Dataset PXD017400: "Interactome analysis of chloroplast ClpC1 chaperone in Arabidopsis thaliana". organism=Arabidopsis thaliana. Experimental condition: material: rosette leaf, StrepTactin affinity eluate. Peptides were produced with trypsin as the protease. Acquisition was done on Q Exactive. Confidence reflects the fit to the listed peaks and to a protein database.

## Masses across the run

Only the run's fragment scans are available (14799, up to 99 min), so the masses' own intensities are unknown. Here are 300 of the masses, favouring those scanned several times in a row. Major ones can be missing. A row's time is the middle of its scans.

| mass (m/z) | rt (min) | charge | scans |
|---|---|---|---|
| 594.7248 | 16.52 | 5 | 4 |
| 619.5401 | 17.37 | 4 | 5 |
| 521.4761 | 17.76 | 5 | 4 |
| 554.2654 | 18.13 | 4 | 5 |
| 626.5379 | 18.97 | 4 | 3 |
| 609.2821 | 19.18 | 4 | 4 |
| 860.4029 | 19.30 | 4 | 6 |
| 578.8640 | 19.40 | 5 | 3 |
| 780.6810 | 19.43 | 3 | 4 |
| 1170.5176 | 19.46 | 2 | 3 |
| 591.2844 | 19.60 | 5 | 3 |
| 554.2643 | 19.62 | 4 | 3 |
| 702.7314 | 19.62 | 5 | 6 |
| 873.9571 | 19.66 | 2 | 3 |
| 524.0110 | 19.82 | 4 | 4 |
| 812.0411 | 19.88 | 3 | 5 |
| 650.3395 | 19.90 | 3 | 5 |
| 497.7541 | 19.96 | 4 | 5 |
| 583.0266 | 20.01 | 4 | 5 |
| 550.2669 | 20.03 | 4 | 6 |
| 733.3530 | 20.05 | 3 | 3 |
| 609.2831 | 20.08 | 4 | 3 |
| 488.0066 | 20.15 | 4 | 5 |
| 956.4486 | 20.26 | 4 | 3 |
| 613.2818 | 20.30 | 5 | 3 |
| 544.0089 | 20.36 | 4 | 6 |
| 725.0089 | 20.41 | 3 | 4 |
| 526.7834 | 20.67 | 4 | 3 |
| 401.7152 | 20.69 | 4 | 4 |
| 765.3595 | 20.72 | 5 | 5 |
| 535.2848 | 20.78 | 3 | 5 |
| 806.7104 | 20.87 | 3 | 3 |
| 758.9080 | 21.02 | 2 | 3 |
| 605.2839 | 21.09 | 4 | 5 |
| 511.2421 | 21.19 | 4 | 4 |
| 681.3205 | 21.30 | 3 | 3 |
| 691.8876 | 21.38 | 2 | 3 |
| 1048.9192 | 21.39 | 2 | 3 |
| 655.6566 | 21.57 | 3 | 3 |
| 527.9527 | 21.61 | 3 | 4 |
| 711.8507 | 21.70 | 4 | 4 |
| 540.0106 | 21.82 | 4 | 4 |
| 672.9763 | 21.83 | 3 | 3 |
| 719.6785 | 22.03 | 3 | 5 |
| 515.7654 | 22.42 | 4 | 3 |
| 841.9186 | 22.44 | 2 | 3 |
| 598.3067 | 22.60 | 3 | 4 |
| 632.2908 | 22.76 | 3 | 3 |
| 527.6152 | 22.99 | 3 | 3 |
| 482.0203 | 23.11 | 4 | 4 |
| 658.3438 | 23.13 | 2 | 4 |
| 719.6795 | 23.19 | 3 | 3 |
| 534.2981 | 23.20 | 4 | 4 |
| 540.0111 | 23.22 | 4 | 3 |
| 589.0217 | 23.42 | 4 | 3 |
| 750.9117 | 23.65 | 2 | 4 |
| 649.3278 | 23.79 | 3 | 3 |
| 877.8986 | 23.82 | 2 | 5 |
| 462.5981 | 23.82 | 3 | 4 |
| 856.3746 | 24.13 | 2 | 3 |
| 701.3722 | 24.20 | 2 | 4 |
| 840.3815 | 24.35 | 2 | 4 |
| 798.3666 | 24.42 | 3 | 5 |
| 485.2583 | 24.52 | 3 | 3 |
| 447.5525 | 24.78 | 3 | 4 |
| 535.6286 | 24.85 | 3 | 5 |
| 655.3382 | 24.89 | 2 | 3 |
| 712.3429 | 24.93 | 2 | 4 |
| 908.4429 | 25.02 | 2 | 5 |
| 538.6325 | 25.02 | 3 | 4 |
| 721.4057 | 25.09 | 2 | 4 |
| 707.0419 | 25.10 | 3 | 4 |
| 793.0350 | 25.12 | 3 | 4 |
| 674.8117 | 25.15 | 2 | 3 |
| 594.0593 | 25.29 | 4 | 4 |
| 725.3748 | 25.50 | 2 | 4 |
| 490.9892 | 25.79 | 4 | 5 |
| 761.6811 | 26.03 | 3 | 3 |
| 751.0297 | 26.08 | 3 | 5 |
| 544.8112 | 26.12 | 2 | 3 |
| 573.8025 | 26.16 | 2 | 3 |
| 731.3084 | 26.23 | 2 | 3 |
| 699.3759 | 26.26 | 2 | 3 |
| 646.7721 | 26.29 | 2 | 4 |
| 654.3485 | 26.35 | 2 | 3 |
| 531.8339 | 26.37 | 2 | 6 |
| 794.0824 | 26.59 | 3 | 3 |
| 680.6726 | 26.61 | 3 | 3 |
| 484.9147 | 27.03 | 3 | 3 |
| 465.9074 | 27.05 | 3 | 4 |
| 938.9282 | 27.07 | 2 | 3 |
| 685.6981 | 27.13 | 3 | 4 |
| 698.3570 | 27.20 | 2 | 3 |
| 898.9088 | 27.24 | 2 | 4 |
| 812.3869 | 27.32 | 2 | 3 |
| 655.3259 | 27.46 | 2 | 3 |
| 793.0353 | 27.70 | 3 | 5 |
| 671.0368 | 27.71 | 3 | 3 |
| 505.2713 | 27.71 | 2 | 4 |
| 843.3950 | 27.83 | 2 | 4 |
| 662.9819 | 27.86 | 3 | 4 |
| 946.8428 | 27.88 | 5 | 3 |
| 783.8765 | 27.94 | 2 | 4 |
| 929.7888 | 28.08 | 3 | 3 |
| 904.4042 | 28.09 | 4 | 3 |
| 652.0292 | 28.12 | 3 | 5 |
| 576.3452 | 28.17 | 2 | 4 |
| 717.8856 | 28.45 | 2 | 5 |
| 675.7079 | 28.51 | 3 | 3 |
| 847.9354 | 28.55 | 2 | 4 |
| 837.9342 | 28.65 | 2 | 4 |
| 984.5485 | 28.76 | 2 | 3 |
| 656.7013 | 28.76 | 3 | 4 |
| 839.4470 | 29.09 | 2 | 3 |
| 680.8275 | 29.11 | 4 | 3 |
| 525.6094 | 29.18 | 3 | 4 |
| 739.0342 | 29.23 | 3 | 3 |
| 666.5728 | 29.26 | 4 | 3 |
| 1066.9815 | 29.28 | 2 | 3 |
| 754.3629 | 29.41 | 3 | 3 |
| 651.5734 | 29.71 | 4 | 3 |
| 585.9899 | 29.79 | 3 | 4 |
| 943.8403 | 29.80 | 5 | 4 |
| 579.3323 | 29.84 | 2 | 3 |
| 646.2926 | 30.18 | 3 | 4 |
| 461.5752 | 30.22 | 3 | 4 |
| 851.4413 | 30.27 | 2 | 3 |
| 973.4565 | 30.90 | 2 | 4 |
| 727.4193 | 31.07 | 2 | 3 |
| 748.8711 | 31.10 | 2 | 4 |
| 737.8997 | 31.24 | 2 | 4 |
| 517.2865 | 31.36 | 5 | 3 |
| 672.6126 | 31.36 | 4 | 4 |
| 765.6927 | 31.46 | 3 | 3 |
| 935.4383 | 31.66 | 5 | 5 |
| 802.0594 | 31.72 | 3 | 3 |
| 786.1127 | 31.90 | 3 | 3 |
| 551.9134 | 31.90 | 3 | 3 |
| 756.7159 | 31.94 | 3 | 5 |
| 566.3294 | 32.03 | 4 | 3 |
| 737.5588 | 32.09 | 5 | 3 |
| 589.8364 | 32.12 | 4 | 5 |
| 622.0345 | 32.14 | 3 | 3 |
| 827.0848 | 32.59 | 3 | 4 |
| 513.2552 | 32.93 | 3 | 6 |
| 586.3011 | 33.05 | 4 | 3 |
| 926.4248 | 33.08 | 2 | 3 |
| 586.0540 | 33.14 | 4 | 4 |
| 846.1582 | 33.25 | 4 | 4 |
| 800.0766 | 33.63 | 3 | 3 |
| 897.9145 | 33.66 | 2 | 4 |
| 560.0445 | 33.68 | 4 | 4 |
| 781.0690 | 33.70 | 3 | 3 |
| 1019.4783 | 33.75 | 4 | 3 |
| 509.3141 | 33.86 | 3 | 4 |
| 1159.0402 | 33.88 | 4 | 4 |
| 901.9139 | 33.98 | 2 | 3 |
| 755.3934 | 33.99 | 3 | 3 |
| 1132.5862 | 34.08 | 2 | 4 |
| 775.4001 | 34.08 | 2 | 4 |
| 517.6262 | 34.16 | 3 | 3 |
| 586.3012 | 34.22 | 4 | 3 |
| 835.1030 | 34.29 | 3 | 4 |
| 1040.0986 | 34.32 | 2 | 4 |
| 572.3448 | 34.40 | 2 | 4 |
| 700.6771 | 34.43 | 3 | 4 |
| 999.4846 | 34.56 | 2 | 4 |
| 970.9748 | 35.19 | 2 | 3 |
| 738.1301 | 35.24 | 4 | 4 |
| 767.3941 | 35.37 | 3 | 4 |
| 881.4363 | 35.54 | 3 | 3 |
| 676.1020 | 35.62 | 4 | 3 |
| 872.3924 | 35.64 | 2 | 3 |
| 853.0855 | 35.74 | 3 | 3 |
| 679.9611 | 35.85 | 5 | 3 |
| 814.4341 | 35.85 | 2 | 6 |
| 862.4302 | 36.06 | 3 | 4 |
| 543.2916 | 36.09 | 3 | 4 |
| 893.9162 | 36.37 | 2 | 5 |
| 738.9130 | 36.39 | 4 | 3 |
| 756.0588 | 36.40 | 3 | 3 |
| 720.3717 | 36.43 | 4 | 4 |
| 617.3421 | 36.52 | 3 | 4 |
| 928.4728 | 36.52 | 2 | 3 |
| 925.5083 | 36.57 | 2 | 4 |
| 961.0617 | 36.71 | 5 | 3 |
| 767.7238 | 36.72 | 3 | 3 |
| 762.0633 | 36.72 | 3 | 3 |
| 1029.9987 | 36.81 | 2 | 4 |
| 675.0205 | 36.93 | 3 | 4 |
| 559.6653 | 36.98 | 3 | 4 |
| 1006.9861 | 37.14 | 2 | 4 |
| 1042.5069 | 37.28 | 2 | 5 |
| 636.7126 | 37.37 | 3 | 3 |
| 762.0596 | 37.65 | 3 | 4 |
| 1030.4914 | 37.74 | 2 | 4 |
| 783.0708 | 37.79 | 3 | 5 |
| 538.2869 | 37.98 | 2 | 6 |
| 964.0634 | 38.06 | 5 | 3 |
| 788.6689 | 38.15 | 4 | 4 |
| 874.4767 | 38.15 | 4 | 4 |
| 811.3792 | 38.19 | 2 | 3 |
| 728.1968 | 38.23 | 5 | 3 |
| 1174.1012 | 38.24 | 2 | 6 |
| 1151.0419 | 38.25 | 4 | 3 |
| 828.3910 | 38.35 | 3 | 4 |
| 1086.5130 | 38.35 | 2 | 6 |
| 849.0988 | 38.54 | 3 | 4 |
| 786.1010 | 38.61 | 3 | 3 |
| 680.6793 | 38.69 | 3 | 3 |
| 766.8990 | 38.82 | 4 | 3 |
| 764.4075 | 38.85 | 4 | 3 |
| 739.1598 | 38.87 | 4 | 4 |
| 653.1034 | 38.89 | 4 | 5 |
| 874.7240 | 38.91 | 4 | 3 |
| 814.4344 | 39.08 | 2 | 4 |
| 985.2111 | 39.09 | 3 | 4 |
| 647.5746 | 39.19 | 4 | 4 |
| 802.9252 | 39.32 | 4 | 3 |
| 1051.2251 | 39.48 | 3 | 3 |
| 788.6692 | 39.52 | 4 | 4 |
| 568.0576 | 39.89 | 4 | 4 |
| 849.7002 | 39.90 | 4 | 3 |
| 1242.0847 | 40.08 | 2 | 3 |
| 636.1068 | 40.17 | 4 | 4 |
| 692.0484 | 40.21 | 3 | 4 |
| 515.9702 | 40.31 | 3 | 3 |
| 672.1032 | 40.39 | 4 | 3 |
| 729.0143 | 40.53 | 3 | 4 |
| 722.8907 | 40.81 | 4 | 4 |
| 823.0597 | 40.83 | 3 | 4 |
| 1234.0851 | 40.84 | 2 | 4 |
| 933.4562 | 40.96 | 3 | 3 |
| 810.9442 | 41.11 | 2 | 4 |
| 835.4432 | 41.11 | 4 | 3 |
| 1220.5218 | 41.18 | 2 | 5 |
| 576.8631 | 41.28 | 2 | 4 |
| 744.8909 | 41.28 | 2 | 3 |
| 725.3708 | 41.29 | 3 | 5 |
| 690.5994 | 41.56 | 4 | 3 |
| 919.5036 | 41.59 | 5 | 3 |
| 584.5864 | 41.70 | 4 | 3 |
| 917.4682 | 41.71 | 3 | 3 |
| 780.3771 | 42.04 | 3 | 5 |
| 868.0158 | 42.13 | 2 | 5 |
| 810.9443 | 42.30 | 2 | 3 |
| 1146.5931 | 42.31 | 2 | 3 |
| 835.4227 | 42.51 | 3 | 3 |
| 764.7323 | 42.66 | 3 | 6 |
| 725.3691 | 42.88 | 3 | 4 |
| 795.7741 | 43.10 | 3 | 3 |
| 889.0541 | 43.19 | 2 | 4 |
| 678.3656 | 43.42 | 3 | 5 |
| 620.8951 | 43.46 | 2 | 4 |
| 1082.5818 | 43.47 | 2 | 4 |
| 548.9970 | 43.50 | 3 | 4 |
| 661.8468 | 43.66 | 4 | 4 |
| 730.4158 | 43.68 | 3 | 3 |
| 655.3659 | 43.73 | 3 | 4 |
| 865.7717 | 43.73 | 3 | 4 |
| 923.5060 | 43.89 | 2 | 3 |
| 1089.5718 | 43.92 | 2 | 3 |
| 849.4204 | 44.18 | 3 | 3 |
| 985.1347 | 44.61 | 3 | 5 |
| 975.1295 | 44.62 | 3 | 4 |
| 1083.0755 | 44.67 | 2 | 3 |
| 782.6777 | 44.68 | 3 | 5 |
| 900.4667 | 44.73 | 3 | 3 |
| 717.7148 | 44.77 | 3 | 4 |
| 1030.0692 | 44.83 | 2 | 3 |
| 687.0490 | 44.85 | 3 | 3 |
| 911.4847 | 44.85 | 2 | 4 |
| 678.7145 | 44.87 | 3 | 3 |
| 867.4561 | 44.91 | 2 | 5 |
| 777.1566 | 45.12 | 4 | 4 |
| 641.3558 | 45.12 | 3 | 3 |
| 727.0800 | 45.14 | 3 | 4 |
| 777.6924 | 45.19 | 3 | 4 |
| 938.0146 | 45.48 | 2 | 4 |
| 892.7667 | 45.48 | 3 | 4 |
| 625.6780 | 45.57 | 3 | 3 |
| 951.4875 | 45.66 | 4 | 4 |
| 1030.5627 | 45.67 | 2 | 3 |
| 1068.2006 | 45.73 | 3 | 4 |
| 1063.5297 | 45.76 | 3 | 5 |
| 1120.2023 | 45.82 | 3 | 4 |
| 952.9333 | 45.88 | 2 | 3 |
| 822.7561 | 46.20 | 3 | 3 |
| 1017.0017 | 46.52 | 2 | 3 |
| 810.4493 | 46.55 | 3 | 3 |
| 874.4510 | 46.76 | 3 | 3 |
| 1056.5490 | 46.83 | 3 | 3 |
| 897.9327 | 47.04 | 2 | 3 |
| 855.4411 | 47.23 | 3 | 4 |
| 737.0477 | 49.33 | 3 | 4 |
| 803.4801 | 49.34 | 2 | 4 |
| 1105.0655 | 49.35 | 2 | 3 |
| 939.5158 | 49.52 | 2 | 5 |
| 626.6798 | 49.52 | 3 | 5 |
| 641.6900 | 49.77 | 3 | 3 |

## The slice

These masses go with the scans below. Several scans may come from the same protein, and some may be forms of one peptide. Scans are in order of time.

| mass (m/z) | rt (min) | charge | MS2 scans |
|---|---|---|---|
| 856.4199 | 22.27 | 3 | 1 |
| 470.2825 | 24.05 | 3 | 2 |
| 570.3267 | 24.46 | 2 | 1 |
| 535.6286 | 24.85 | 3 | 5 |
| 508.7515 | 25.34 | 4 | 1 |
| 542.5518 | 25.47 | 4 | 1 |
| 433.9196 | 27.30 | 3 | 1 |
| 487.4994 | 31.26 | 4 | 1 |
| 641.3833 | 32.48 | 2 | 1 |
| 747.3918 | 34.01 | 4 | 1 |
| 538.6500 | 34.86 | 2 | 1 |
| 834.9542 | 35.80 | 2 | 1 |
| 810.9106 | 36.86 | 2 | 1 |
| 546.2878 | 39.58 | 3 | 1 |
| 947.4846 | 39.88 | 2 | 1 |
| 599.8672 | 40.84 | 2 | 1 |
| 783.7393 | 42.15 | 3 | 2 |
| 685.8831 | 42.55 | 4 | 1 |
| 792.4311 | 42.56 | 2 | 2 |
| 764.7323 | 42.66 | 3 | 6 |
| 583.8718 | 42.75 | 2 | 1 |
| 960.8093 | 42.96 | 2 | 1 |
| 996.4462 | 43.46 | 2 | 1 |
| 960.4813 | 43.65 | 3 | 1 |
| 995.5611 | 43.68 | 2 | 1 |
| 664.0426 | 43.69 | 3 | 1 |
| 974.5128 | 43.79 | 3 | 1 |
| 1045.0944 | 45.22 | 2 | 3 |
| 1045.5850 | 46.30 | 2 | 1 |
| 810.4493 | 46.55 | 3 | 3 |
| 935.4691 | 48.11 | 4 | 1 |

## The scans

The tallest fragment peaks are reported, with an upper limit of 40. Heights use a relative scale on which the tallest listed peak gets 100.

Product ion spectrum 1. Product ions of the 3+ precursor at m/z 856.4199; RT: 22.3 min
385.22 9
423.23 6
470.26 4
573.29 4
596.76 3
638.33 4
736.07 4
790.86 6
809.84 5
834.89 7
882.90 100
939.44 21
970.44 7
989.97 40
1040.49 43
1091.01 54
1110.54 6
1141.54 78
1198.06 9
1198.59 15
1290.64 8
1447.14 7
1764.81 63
Interpreted peaks: y3 +FEK at 423.23, y8 at 970.44, y13^2 at 790.86, y15 +PS at 1764.81, y15^2 at 882.90, y16^2 +L at 939.44, y17^2 +T at 989.97, y18^2 +T at 1040.49, y19^2 +T at 1091.01, y20^2 +T at 1141.54, y21^2 +I at 1198.06, b5-H2O at 470.26
Call: ATITTTTLPSHDETKTESTEFEK, probability 90%

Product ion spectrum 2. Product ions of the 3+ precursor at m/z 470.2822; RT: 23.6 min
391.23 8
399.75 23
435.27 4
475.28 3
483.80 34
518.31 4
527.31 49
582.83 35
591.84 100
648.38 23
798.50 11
Interpreted peaks: y7 at 798.50, y7^2 at 399.75, y8^2 +A at 435.27, y9^2 +P at 483.80, y10^2 +S at 527.31, y11^2 +E at 591.84, y12^2 +I at 648.38, y7-NH3^2 at 391.23, y9-NH3^2 at 475.28, y10-H2O^2 at 518.31, y11-H2O^2 at 582.83
Call: LIESPAPGIISRR, probability 99%

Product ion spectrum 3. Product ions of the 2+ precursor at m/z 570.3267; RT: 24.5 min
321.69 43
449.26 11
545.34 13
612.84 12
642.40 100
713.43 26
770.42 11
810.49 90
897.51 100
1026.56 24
Interpreted peaks: y5 at 545.34, y6 +P at 642.40, y7 +A at 713.43, y8 +P at 810.49, y9 +S at 897.51, y9^2 at 449.26, y10 +E at 1026.56
Call: IESPAPGIISR, probability 99%

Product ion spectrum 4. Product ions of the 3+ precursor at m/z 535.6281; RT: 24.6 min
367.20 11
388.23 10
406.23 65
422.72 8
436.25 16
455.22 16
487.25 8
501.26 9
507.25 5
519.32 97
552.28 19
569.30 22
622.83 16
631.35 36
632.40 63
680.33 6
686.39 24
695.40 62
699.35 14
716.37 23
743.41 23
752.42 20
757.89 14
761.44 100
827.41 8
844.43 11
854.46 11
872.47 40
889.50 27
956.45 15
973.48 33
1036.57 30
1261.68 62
Interpreted peaks: y4 at 406.23, y5 +I at 519.32, y6 +I at 632.40, y7 +E at 761.44, y8 +Q at 889.50, y9 +F at 1036.57, y11 +PQ at 1261.68, y11^2 at 631.35, y12^2 +K at 695.40, y13^2 +N at 752.42, b5 at 569.30, b6 +F at 716.37, b7 +Q at 844.43, b7^2 at 422.72, b8 +E at 973.48, b8^2 at 487.25, y8-NH3 at 872.47, y8-H2O^2 at 436.25, y11-NH3^2 at 622.83, y12-H2O^2 at 686.39, y13-H2O^2 at 743.41, b5-NH3 at 552.28, b6-NH3 at 699.35, b7-NH3 at 827.41, b8-NH3 at 956.45
Call: TNKPQFQEIIASTK, probability 99%

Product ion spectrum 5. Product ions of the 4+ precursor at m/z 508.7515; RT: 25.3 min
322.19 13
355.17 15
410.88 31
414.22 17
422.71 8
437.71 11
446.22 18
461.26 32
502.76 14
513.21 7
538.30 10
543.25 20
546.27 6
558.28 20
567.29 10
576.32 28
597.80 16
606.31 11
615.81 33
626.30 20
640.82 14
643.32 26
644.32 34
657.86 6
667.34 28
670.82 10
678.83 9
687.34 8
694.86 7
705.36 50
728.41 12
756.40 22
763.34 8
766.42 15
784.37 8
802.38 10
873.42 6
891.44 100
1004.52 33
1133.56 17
Interpreted peaks: y6 at 705.36, y7 +W at 891.44, y7^2 at 446.22, y8 +I at 1004.52, y8^2 at 502.76, y9 +E at 1133.56, y9^2 at 567.29, y10^2 +P at 615.81, y10^3 at 410.88, y12^2 +TG at 694.86, b3 +IHY at 414.22, b4 +E at 543.25, b5 +T at 644.32, b7 +TG at 802.38, y6-H2O at 687.34, y7-H2O at 873.42, y7-NH3^2 at 437.71, y9-H2O^2 at 558.28, b5-H2O at 626.30, b7-H2O at 784.37
Call: IHYETTGPEIWEDTRGK, probability 99%

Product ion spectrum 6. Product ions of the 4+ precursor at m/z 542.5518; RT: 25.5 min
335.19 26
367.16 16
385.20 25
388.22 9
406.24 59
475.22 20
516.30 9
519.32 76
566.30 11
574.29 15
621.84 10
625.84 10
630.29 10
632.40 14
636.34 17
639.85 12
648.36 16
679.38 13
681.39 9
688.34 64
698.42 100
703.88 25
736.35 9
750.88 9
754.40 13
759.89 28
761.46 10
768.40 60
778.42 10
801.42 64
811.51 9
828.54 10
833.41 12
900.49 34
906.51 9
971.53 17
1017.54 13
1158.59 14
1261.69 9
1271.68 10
Interpreted peaks: y3 +STK at 335.19, y4 +A at 406.24, y5 +I at 519.32, y6 +I at 632.40, y11 at 1261.69, b6 at 778.42, b7 +K at 906.51, b10^2 +PQF at 639.85, b11^2 +Q at 703.88, b12^2 +E at 768.40, y4-H2O at 388.22, b12-NH3^2 at 759.89
Call: TYLK[Carbamidomethyl]TNKPQFQEIIASTK, probability 20%; alternatively [Carbamidomethyl]-TYLKTNKPQFQEIIASTK, probability 15%; alternatively none of these, probability 65%

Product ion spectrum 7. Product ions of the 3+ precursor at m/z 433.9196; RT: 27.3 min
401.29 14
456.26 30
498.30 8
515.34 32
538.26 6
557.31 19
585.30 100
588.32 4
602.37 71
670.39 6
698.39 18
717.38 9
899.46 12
Interpreted peaks: y3 +IIR at 401.29, y4 +N at 515.34, y5 +S at 602.37, b4 at 456.26, b5 +E at 585.30, b6 +I at 698.39, b8 +SN at 899.46, y4-NH3 at 498.30, a5 at 557.31, a6 at 670.39
Call: IRADEISNIIR, probability 99%

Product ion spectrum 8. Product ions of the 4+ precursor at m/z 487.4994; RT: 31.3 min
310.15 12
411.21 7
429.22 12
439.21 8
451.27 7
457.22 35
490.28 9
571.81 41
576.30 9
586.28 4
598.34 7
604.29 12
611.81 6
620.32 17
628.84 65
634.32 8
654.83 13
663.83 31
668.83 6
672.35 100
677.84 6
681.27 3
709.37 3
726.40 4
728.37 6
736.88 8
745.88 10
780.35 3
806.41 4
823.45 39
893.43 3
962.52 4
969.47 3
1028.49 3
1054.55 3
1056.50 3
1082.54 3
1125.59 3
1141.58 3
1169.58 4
Interpreted peaks: y3 +YLR at 451.27, y4 +F at 598.34, y5 +Q at 726.40, y6 +P at 823.45, y7^2 +R at 490.28, y8^2 +Y at 571.81, y9^2 +N at 628.84, y10^2 +S at 672.35, y11^2 +F at 745.88, b3 +HTA at 310.15, b4 +F at 457.22, b5 +F at 604.29, y5-NH3 at 709.37, y6-NH3 at 806.41, y7-NH3 at 962.52, y8-NH3 at 1125.59, y9-NH3^2 at 620.32, y10-NH3^2 at 663.83, y11-H2O^2 at 736.88, b4-H2O at 439.21, b5-H2O at 586.28, a4 at 429.22
Call: HTAFFSNYRPQFYLR, probability 99%

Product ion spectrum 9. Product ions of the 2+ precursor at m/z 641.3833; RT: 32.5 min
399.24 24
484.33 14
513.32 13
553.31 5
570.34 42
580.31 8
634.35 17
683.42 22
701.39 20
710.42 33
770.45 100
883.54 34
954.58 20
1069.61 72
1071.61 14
Interpreted peaks: y4 at 513.32, y5 +G at 570.34, y6 +I at 683.42, y7 +S at 770.45, y8 +I at 883.54, y9 +A at 954.58, y10 +D at 1069.61, y3-NH3 at 399.24, y5-NH3 at 553.31
Call: VLDAISIGPQLR, probability 99%

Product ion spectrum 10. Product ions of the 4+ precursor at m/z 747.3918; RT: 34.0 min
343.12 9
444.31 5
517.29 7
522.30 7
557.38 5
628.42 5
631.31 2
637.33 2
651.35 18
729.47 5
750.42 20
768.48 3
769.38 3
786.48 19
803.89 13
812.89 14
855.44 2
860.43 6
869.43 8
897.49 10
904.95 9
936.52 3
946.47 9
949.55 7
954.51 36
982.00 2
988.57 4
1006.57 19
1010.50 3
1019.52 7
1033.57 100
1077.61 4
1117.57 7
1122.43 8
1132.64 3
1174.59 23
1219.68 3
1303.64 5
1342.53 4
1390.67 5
Interpreted peaks: y5 at 557.38, y6 +A at 628.42, y7 +T at 729.47, y8 +G at 786.48, y9 +Y at 949.55, y10 +G at 1006.57, y11 +A at 1077.61, b14^2 at 769.38, b15^2 +S at 812.89, b16^2 +L at 869.43, b17^2 +A at 904.95, b18^3 +T at 637.33, b20^2 +AG at 1019.52, y8-H2O at 768.48, y10-H2O at 988.57, b15-H2O^2 at 803.89, b16-H2O^2 at 860.43, b18-H2O^2 at 946.47, b19-H2O^2 at 982.00, b20-H2O^2 at 1010.50
Call: NPDKLSVLTHC[Carbamidomethyl]NTGSLATAGYGTALGVIR, probability 90%
Probable co-eluting peptide: DSASVPGTDIVLYR, charge 2, m/z 746.89; its peaks: y8 at 936.52, y9 at 1033.57, y10 at 1132.64, y11 at 1219.68

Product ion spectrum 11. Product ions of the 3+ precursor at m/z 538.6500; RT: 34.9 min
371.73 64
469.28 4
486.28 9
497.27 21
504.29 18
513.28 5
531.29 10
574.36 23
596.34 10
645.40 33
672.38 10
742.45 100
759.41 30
Interpreted peaks: y5 at 574.36, y6 +A at 645.40, y7 +P at 742.45, y7^2 at 371.73, b4 at 504.29, b6 +PA at 672.38, b7 +S at 759.41, b4-H2O at 486.28
Call: DLKFPASIPASLQVK, probability 90%

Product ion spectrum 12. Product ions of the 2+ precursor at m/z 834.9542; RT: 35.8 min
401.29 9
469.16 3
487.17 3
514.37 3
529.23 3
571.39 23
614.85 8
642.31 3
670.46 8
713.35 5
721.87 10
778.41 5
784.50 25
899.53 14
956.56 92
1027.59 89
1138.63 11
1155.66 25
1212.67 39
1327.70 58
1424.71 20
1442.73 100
Interpreted peaks: y3 +LLR at 401.29, y4 +L at 514.37, y5 +G at 571.39, y6 +V at 670.46, y7 +N at 784.50, y8 +D at 899.53, y9 +G at 956.56, y10 +A at 1027.59, y11 +Q at 1155.66, y12 +G at 1212.67, y13 +N[Deamidated] at 1327.70, y14 +D at 1442.73, y14^2 at 721.87, y15^2 +L at 778.41, b6 at 642.31, b7 +A at 713.35, y11-NH3 at 1138.63, y14-H2O at 1424.71
Call: ILDN[Deamidated]GQAGDNVGLLLR, probability 99%

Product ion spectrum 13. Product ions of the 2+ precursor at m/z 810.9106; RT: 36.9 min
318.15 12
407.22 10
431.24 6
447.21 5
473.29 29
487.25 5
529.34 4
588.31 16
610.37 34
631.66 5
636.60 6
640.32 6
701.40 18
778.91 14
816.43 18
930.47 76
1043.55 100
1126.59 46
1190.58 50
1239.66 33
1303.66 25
Interpreted peaks: y5 at 473.29, y6 +D at 588.31, y7 +I at 701.40, y8 +D at 816.43, y9 +N at 930.47, y10 +I at 1043.55, y11 +M[Oxidation] at 1190.58, y12 +L at 1303.66, b3 +MSV at 318.15, b4 +L at 431.24, y11-CH4SO at 1126.59, precursor-CH4SO^2 at 778.91
Call: MSVLM[Oxidation]INDIDAGLGR, probability 99%

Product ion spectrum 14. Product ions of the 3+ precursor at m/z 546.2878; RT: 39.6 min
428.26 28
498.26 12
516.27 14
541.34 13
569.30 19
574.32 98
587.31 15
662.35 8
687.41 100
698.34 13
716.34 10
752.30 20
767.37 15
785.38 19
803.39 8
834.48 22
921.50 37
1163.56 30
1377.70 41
Interpreted peaks: y5 at 574.32, y6 +L at 687.41, y7 +F at 834.48, y8 +S at 921.50, b5 at 516.27, b6 +A at 587.31, b7 +E at 716.34, b8 +S at 803.39, b13 at 1377.70, b5-H2O at 498.26, b6-H2O at 569.30, b7-H2O at 698.34, b8-H2O at 785.38
Call: TLTAEAESFLKEGIQ, probability 99%

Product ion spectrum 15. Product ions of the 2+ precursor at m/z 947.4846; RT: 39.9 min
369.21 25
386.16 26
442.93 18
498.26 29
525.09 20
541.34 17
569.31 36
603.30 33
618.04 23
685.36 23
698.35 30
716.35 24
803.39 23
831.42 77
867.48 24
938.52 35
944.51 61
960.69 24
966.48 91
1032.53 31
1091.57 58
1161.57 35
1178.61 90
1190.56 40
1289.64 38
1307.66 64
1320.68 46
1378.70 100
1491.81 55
Against scan 14, the neutral mass is about 257.11 Da heavier. Recurring here: scan 14's b7 and b8. Shifted by that mass: scan 14's y5 to 831.42 (y7 here), y6 to 944.51 (y8 here), y8 to 1178.61 (y10 here).
Interpreted peaks: y7 at 831.42, y8 +L at 944.51, y10 +SF at 1178.61, y11 +E at 1307.66, y12 +A at 1378.70, b7 at 716.35, b8 +S at 803.39, b12 at 1320.68, y11-H2O at 1289.64, b5-H2O at 498.26, b7-H2O at 698.35
Call: TLTAEAESFLKEGIQEQ, probability 90%

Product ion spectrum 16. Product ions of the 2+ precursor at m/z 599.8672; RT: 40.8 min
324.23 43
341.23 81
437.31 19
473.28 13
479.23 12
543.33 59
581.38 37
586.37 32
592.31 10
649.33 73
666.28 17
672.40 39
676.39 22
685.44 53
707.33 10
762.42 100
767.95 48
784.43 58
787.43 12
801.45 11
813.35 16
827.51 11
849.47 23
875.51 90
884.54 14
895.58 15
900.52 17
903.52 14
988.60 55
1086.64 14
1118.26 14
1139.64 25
Interpreted peaks: y4 at 479.23, y5 +I at 592.31, y6 +G at 649.33, y7 +L at 762.42, y8 +I at 875.51, y9 +L at 988.60, y10^2 +P at 543.33, b3 +IPL at 324.23, b4 +I at 437.31
Call: IPLILGIW[Dioxidation]GGK, probability 85%; alternatively none of these, probability 15%

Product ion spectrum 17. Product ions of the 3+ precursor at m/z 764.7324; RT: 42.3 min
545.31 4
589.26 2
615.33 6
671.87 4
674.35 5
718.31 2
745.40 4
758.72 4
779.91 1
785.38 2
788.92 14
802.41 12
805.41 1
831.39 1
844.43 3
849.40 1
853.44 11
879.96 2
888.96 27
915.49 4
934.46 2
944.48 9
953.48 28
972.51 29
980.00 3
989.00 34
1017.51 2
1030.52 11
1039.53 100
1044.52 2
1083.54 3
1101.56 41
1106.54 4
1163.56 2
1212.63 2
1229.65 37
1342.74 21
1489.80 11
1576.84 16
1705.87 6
Compared with scan 15, the neutral mass is about 398.22 Da heavier. Moved by the same mass: scan 15's y7 to 1229.65 (y10 here), y8 to 1342.74 (y11 here), y10 to 1576.84 (y13 here), y11 to 1705.87 (y14 here).
Interpreted peaks: y4 at 545.31, y5 +E at 674.35, y6 +Q at 802.41, y7 +I at 915.49, y8 +G at 972.51, y9 +E at 1101.56, y10 +K at 1229.65, y10^2 at 615.33, y11 +L at 1342.74, y11^2 at 671.87, y12 +F at 1489.80, y12^2 at 745.40, y13 +S at 1576.84, y13^2 at 788.92, y14 +E at 1705.87, y14^2 at 853.44, y15^2 +A at 888.96, y16^2 +E at 953.48, y17^2 +A at 989.00, y18^2 +T at 1039.53, y9-H2O at 1083.54, y10-NH3 at 1212.63, y13-H2O^2 at 779.91, y14-H2O^2 at 844.43, y15-H2O^2 at 879.96, y16-H2O^2 at 944.48, y17-H2O^2 at 980.00, y18-H2O^2 at 1030.52, b8-H2O at 785.38, precursor-H2O^3 at 758.72
Call: TLTAEAESFLKEGIQEQLER, probability 99%

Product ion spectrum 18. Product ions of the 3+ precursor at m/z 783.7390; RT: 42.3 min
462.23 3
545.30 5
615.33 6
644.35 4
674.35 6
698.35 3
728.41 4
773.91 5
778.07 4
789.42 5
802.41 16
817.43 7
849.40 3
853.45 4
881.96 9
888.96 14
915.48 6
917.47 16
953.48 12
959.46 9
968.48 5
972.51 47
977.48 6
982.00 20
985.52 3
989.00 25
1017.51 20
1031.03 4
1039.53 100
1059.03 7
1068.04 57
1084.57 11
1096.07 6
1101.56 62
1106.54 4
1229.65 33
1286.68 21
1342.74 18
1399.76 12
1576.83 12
Interpreted peaks: y4 at 545.30, y5 +E at 674.35, y6 +Q at 802.41, y8 +GI at 972.51, y9 +E at 1101.56, y10 +K at 1229.65, y10^2 at 615.33, y11 +L at 1342.74, y13 +SF at 1576.83, y14^2 +E at 853.45, y15^2 +A at 888.96, y16^2 +E at 953.48, y17^2 +A at 989.00, y18^2 +T at 1039.53, y19^2 +L at 1096.07, precursor-NH3^3 at 778.07
Call: [Carbamidomethyl]-TLTAEAESFLKEGIQEQLER, probability 25%; alternatively TLTAE[Carbamidomethyl]AESFLKEGIQEQLER, probability 20%; alternatively TLTAEAESFLK[Carbamidomethyl]EGIQEQLER, probability 20%; alternatively TLTAEAE[Carbamidomethyl]SFLKEGIQEQLER, probability 5%; alternatively none of these, probability 30%

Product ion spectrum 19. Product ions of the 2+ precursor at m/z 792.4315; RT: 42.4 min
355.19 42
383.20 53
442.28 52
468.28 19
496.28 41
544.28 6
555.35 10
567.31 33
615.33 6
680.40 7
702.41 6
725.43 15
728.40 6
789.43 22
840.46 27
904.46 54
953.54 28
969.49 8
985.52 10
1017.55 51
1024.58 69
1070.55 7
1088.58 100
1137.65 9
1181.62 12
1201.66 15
Interpreted peaks: y4 at 442.28, y5 +I at 555.35, y6 +M[Oxidation] at 702.41, y7 +S at 789.43, y8 +D at 904.46, y9 +I at 1017.55, y10 +A at 1088.58, y11 +I at 1201.66, b5 at 496.28, b6 +A at 567.31, b7 +I at 680.40, y7-CH4SO at 725.43, y9-CH4SO at 953.54, y10-CH4SO at 1024.58, y10-H2O at 1070.55, y14-NH3^2 at 728.40, a5 at 468.28
Call: [Gln->pyro-Glu]-QTGLIAIDSM[Oxidation]IPIGR, probability 99%

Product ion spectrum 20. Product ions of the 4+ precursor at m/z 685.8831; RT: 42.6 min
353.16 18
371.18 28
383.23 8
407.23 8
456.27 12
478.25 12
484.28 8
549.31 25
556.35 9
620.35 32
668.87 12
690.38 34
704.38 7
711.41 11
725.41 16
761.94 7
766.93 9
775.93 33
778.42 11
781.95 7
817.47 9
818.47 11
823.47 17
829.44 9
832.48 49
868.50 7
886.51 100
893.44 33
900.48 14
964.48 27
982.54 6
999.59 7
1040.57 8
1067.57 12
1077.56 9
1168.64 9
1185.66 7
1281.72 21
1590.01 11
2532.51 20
Interpreted peaks: y3 +LM[Oxidation]K at 407.23, y5 +AA at 549.31, y6 +A at 620.35, y8 +SA at 778.42, y9 +D at 893.44, y10 +A at 964.48, y11 +I at 1077.56, b10 at 1168.64, b11 +I at 1281.72, b13^2 +PA at 725.41, b14^2 +T at 775.93, b15^2 +L at 832.48, y6-CH4SO at 556.35, y10-CH4SO at 900.48, b14-H2O^2 at 766.93, b15-H2O^2 at 823.47, internal IPAT at 383.23
Call: LTAFELVHEKIPATLIADSAAAALM[Oxidation]K, probability 90%

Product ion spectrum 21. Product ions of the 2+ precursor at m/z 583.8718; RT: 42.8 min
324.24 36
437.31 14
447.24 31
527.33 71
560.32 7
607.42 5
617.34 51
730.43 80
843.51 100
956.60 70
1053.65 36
Against scan 16, this peptide measures about 31.99 Da lighter. The peaks in common include scan 16's b4. Moved by the same mass: that scan's y4 to 447.24, y5 to 560.32, y6 to 617.34, y7 to 730.43, y8 to 843.51.
Interpreted peaks: y4 at 447.24, y5 +I at 560.32, y6 +G at 617.34, y7 +L at 730.43, y8 +I at 843.51, y9 +L at 956.60, y10 +P at 1053.65, y10^2 at 527.33, b4 at 437.31, b6 +LG at 607.42
Call: IPLILGIWGGK, probability 99%

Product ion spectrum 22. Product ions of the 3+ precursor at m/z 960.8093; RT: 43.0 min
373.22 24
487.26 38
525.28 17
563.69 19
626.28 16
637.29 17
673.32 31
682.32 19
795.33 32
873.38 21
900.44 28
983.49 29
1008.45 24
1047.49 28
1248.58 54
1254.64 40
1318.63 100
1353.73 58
Interpreted peaks: y3 +PTR at 373.22, y4 +N at 487.26, y6 +AD at 673.32, y8 +NL at 900.44, y9 +M[Oxidation] at 1047.49, y12 +GTL at 1318.63, b7 at 795.33, b9 +VN at 1008.45, y9-CH4SO at 983.49, y12-CH4SO at 1254.64
Call: FGETQMTVNNQIVVGTLM[Oxidation]NLADNPTR as its M+1 isotope, probability 90%

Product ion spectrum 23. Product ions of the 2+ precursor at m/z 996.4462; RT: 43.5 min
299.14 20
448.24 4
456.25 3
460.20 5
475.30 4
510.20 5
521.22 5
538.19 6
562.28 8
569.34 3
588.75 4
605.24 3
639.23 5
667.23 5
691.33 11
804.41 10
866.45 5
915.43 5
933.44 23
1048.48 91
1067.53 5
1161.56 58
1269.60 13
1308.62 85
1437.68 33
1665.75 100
Interpreted peaks: y3 +LC[Carbamidomethyl]R at 448.24, y4 +N at 562.28, y5 +E at 691.33, y6 +I at 804.41, y7 +E at 933.44, y8 +D at 1048.48, y9 +I at 1161.56, y10 +F at 1308.62, y11 +E at 1437.68, y14 +GGN at 1665.75, y7-H2O at 915.43, b5-NH3 at 538.19, b6-NH3 at 667.23, a2 at 299.14
Call: YYGGNEFIDEIENLC[Carbamidomethyl]R, probability 99%

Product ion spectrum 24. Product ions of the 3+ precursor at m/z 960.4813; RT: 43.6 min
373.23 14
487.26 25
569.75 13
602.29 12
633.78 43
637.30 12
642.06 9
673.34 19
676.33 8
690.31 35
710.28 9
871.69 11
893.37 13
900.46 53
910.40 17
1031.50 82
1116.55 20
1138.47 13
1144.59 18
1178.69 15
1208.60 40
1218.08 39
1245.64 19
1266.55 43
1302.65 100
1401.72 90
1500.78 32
Interpreted peaks: y3 +PTR at 373.23, y4 +N at 487.26, y5 +D at 602.29, y6 +A at 673.34, y8 +NL at 900.46, y9 +M at 1031.50, y10 +L at 1144.59, y11 +T at 1245.64, y12 +G at 1302.65, y13 +V at 1401.72, y14 +V at 1500.78, b6 at 710.28, b8 +TV at 910.40, b10 +NN at 1138.47, b11 +Q at 1266.55, b8-NH3 at 893.37
Call: FGETQM[Oxidation]TVNNQIVVGTLMNLADNPTR, probability 90%

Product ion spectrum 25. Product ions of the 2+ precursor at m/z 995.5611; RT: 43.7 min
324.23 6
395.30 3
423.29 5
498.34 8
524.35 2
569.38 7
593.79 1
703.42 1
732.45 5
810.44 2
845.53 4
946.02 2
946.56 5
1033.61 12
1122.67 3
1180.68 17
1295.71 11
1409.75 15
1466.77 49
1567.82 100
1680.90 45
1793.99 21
Interpreted peaks: y4 at 498.34, y5 +A at 569.38, y6 +Y at 732.45, y7 +L at 845.53, y9 +ST at 1033.61, y10 +F at 1180.68, y11 +D at 1295.71, y12 +N at 1409.75, y13 +G at 1466.77, y14 +T at 1567.82, b3 +PLI at 324.23, b5 +VT at 524.35, b8 +GND at 810.44
Call: PLIVTGNDFSTLYAPLIR, probability 99%

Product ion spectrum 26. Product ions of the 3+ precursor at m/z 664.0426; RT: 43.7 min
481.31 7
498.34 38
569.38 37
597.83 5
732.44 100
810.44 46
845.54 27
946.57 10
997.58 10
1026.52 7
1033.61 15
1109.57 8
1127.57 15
Same neutral mass as scan 25, at another charge and at about the same time. Shared peaks include scan 25's b8, y4, y5, y6 and y9.
Interpreted peaks: y4 at 498.34, y5 +A at 569.38, y6 +Y at 732.44, y8 +TL at 946.57, y9 +S at 1033.61, b8 at 810.44, y4-NH3 at 481.31, b11-H2O at 1127.57
Call: PLIVTGNDFSTLYAPLIR, probability 90%

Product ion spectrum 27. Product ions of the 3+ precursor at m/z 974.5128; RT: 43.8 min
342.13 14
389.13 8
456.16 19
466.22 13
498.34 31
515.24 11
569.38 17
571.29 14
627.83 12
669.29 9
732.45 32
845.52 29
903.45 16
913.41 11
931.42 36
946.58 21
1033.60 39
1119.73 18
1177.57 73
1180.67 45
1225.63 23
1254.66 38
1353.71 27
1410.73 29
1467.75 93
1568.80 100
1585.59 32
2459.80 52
Compared with scan 25, the neutral mass is about 931.41 Da heavier. Recurring here: that scan's y4, y5, y6, y7, y9 and y10.
Interpreted peaks: y4 at 498.34, y5 +A at 569.38, y6 +Y at 732.45, y7 +L at 845.52, y8 +T at 946.58, y9 +S at 1033.60, y10 +F at 1180.67, y12 +N[Deamidated]D at 1410.73, y13 +G at 1467.75, y14 +T at 1568.80, b8 at 931.42, b8^2 at 466.22, b10^2 +PL at 571.29, b11 +I at 1254.66, b11^2 at 627.83, b12 +V at 1353.71, b8-H2O at 913.41, internal TGN[Deamidated]D at 389.13
Call: EADM[Oxidation]VNRVPLIVTGN[Deamidated]DFSTLYAPLIR, probability 95%

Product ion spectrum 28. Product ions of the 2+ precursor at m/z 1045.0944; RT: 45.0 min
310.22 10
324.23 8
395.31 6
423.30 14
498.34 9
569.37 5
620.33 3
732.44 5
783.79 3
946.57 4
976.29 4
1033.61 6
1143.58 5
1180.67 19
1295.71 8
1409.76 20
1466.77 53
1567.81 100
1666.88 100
Compared with scan 25, this peptide measures about 99.07 Da heavier. The peaks in common include scan 25's y5, y6, y9, y10, y11, y12, y13 and y14. Moved by the same mass: that scan's b3 to 423.30 (b4 here).
Interpreted peaks: y4 at 498.34, y5 +A at 569.37, y6 +Y at 732.44, y8 +TL at 946.57, y9 +S at 1033.61, y10 +F at 1180.67, y11 +D at 1295.71, y12 +N at 1409.76, y13 +G at 1466.77, y14 +T at 1567.81, y15 +V at 1666.88, b3 +VPL at 310.22, b4 +I at 423.30, internal PLI at 324.23
Call: VPLIVTGNDFSTLYAPLIR, probability 99%

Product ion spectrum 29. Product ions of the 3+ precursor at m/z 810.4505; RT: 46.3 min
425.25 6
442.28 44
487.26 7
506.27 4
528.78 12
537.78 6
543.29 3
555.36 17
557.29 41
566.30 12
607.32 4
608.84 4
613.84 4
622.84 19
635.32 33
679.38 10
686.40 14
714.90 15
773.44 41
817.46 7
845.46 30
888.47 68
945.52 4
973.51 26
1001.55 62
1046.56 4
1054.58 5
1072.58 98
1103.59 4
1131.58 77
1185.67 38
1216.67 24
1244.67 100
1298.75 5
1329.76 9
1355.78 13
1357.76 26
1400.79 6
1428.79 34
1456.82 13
Interpreted peaks: y4 at 442.28, y5 +I at 555.36, y6 +M at 686.40, y7 +S at 773.44, y8 +D at 888.47, y9 +I at 1001.55, y10 +A at 1072.58, y11 +I at 1185.67, y12 +L at 1298.75, y13 +G at 1355.78, y14 +T at 1456.82, b4 at 506.27, b5 +E at 635.32, b7 +PL at 845.46, b8 +Q at 973.51, b8^2 at 487.26, b9^2 +T at 537.78, b10 +G at 1131.58, b10^2 at 566.30, b11 +L at 1244.67, b11^2 at 622.84, b12 +I at 1357.76, b12^2 at 679.38, b13 +A at 1428.79, b13^2 at 714.90, y4-NH3 at 425.25, y10-H2O at 1054.58, b9-H2O^2 at 528.78, b10-H2O^2 at 557.29, b11-H2O^2 at 613.84, a7 at 817.46, a8 at 945.52, a10 at 1103.59, a11 at 1216.67, a12 at 1329.76, a13 at 1400.79
Call: RSVYEPLQTGLIAIDSMIPIGR, probability 99%

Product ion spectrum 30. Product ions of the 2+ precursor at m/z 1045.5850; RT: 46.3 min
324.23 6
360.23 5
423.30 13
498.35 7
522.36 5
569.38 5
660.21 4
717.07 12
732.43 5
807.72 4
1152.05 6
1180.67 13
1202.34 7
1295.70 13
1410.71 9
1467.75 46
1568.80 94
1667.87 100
Compared with scan 28, the neutral mass is about 0.98 Da heavier. Recurring here: scan 28's b4, y4, y5, y6, y10 and y11. Shifted by that mass: scan 28's y12 to 1410.71, y13 to 1467.75, y14 to 1568.80, y15 to 1667.87.
Interpreted peaks: y4 at 498.35, y5 +A at 569.38, y6 +Y at 732.43, y10 at 1180.67, y11 +D at 1295.70, y12 +N[Deamidated] at 1410.71, y13 +G at 1467.75, y14 +T at 1568.80, y15 +V at 1667.87, b4 at 423.30, b5 +V at 522.36, internal PLI at 324.23
Call: VPLIVTGN[Deamidated]DFSTLYAPLIR, probability 98%

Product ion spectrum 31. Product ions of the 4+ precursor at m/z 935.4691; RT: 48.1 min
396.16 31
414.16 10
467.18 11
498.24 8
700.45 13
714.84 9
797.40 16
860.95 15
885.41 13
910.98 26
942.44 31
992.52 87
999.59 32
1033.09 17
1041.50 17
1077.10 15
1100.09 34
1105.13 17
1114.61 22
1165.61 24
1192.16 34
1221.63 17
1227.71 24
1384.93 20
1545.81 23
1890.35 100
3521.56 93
Interpreted peaks: y6 at 700.45, y9 +GLE at 999.59, y10 +D at 1114.61, y11 +L at 1227.71, y17^2 at 910.98, y18^2 +Y at 992.52, b4 at 414.16, b5-H2O at 467.18
Call: [Gln->pyro-Glu]-QSQSAPLTVEEQIM[Oxidation]TIYTGTNGYLDGLEIGQVRK, probability 60%; alternatively none of these, probability 40%

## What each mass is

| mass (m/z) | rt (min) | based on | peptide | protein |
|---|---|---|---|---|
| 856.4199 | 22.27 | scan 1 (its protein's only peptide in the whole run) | ATITTTTLPSHDETKTESTEFEK | SOT18 (rests on one peptide) |
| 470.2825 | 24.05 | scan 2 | LIESPAPGIISRR | atpA |
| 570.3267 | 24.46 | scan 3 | IESPAPGIISR | atpA |
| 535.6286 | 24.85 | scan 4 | TNKPQFQEIIASTK | atpA |
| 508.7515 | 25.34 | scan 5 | IHYETTGPEIWEDTRGK | OASB |
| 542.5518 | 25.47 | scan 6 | TYLK[Carbamidomethyl]TNKPQFQEIIASTK (only a guess) | atpA, if the peptide is right |
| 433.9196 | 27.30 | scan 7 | IRADEISNIIR | atpA |
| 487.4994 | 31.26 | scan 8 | HTAFFSNYRPQFYLR | TUFA |
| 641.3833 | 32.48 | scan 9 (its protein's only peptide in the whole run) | VLDAISIGPQLR | CTF2B (A0A178VVT9) (rests on one peptide) |
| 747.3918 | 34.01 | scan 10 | NPDKLSVLTHC[Carbamidomethyl]NTGSLATAGYGTALGVIR | At2g05830 |
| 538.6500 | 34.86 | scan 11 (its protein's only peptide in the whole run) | DLKFPASIPASLQVK | PHOT1 (rests on one peptide) |
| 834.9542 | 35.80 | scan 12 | ILDN[Deamidated]GQAGDNVGLLLR | TUFA |
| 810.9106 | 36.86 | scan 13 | MSVLM[Oxidation]INDIDAGLGR | Ribulose bisphosphate carboxylase/oxygenase activase, chloroplastic (A0A5S9WTY3) |
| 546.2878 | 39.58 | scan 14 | TLTAEAESFLKEGIQ | atpA |
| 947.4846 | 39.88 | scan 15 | TLTAEAESFLKEGIQEQ | atpA |
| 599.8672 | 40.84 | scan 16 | IPLILGIW[Dioxidation]GGK | Ribulose bisphosphate carboxylase/oxygenase activase, chloroplastic (A0A5S9WTY3) |
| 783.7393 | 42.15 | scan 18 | [Carbamidomethyl]-TLTAEAESFLKEGIQEQLER (only a guess) | atpA, if the peptide is right |
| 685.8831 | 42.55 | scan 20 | LTAFELVHEKIPATLIADSAAAALM[Oxidation]K | At2g05830 |
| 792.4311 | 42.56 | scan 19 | [Gln->pyro-Glu]-QTGLIAIDSM[Oxidation]IPIGR | atpA |
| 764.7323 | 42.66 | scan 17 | TLTAEAESFLKEGIQEQLER | atpA |
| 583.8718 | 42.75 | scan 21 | IPLILGIWGGK | Ribulose bisphosphate carboxylase/oxygenase activase, chloroplastic (A0A5S9WTY3) |
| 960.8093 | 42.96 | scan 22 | FGETQMTVNNQIVVGTLM[Oxidation]NLADNPTR as its M+1 isotope | Ribulose bisphosphate carboxylase/oxygenase activase, chloroplastic (A0A5S9WTY3) |
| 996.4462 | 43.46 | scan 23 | YYGGNEFIDEIENLC[Carbamidomethyl]R | SHM4 |
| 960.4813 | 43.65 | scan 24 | FGETQM[Oxidation]TVNNQIVVGTLMNLADNPTR | Ribulose bisphosphate carboxylase/oxygenase activase, chloroplastic (A0A5S9WTY3) |
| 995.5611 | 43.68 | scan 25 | PLIVTGNDFSTLYAPLIR | Ribulose bisphosphate carboxylase/oxygenase activase, chloroplastic (A0A5S9WTY3) |
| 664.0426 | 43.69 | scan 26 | PLIVTGNDFSTLYAPLIR | Ribulose bisphosphate carboxylase/oxygenase activase, chloroplastic (A0A5S9WTY3) |
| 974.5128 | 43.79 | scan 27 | EADM[Oxidation]VNRVPLIVTGN[Deamidated]DFSTLYAPLIR | Ribulose bisphosphate carboxylase/oxygenase activase, chloroplastic (A0A5S9WTY3) |
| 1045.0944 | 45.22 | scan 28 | VPLIVTGNDFSTLYAPLIR | Ribulose bisphosphate carboxylase/oxygenase activase, chloroplastic (A0A5S9WTY3) |
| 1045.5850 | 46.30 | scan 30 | VPLIVTGN[Deamidated]DFSTLYAPLIR | Ribulose bisphosphate carboxylase/oxygenase activase, chloroplastic (A0A5S9WTY3) |
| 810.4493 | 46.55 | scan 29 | RSVYEPLQTGLIAIDSMIPIGR | atpA |
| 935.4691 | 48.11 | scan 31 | [Gln->pyro-Glu]-QSQSAPLTVEEQIM[Oxidation]TIYTGTNGYLDGLEIGQVRK (uncertain) | atpA, if the peptide is right |

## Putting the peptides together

- Scans 2, 3, 4, 7, 14, 15, 17, 19 and 29: 9 peptides of ATP synthase subunit alpha, chloroplastic (atpA, P56757). These scans cover residues 4-14, 129-162 and 467-500 of its 507 residues. Scans 6, 18 and 31 may belong here too.
- Scans 8 and 12: 2 peptides of Elongation factor Tu, mitochondrial (TUFA, Q9ZT91). These scans cover residues 325-340 and 380-394 of its 454 residues.
- Scans 10 and 20: 2 peptides of Methylthioribose-1-phosphate isomerase (At2g05830, Q9ZUG4). These scans cover residues 163-191 and 216-241 of its 374 residues.
- Scans 13, 16, 21, 22, 24, 25, 26, 27, 28 and 30: 6 peptides of Ribulose bisphosphate carboxylase/oxygenase activase, chloroplastic (At1g73110, A0A5S9WTY3). These scans cover residues 163-173, 229-269 and 278-303 of its 432 residues.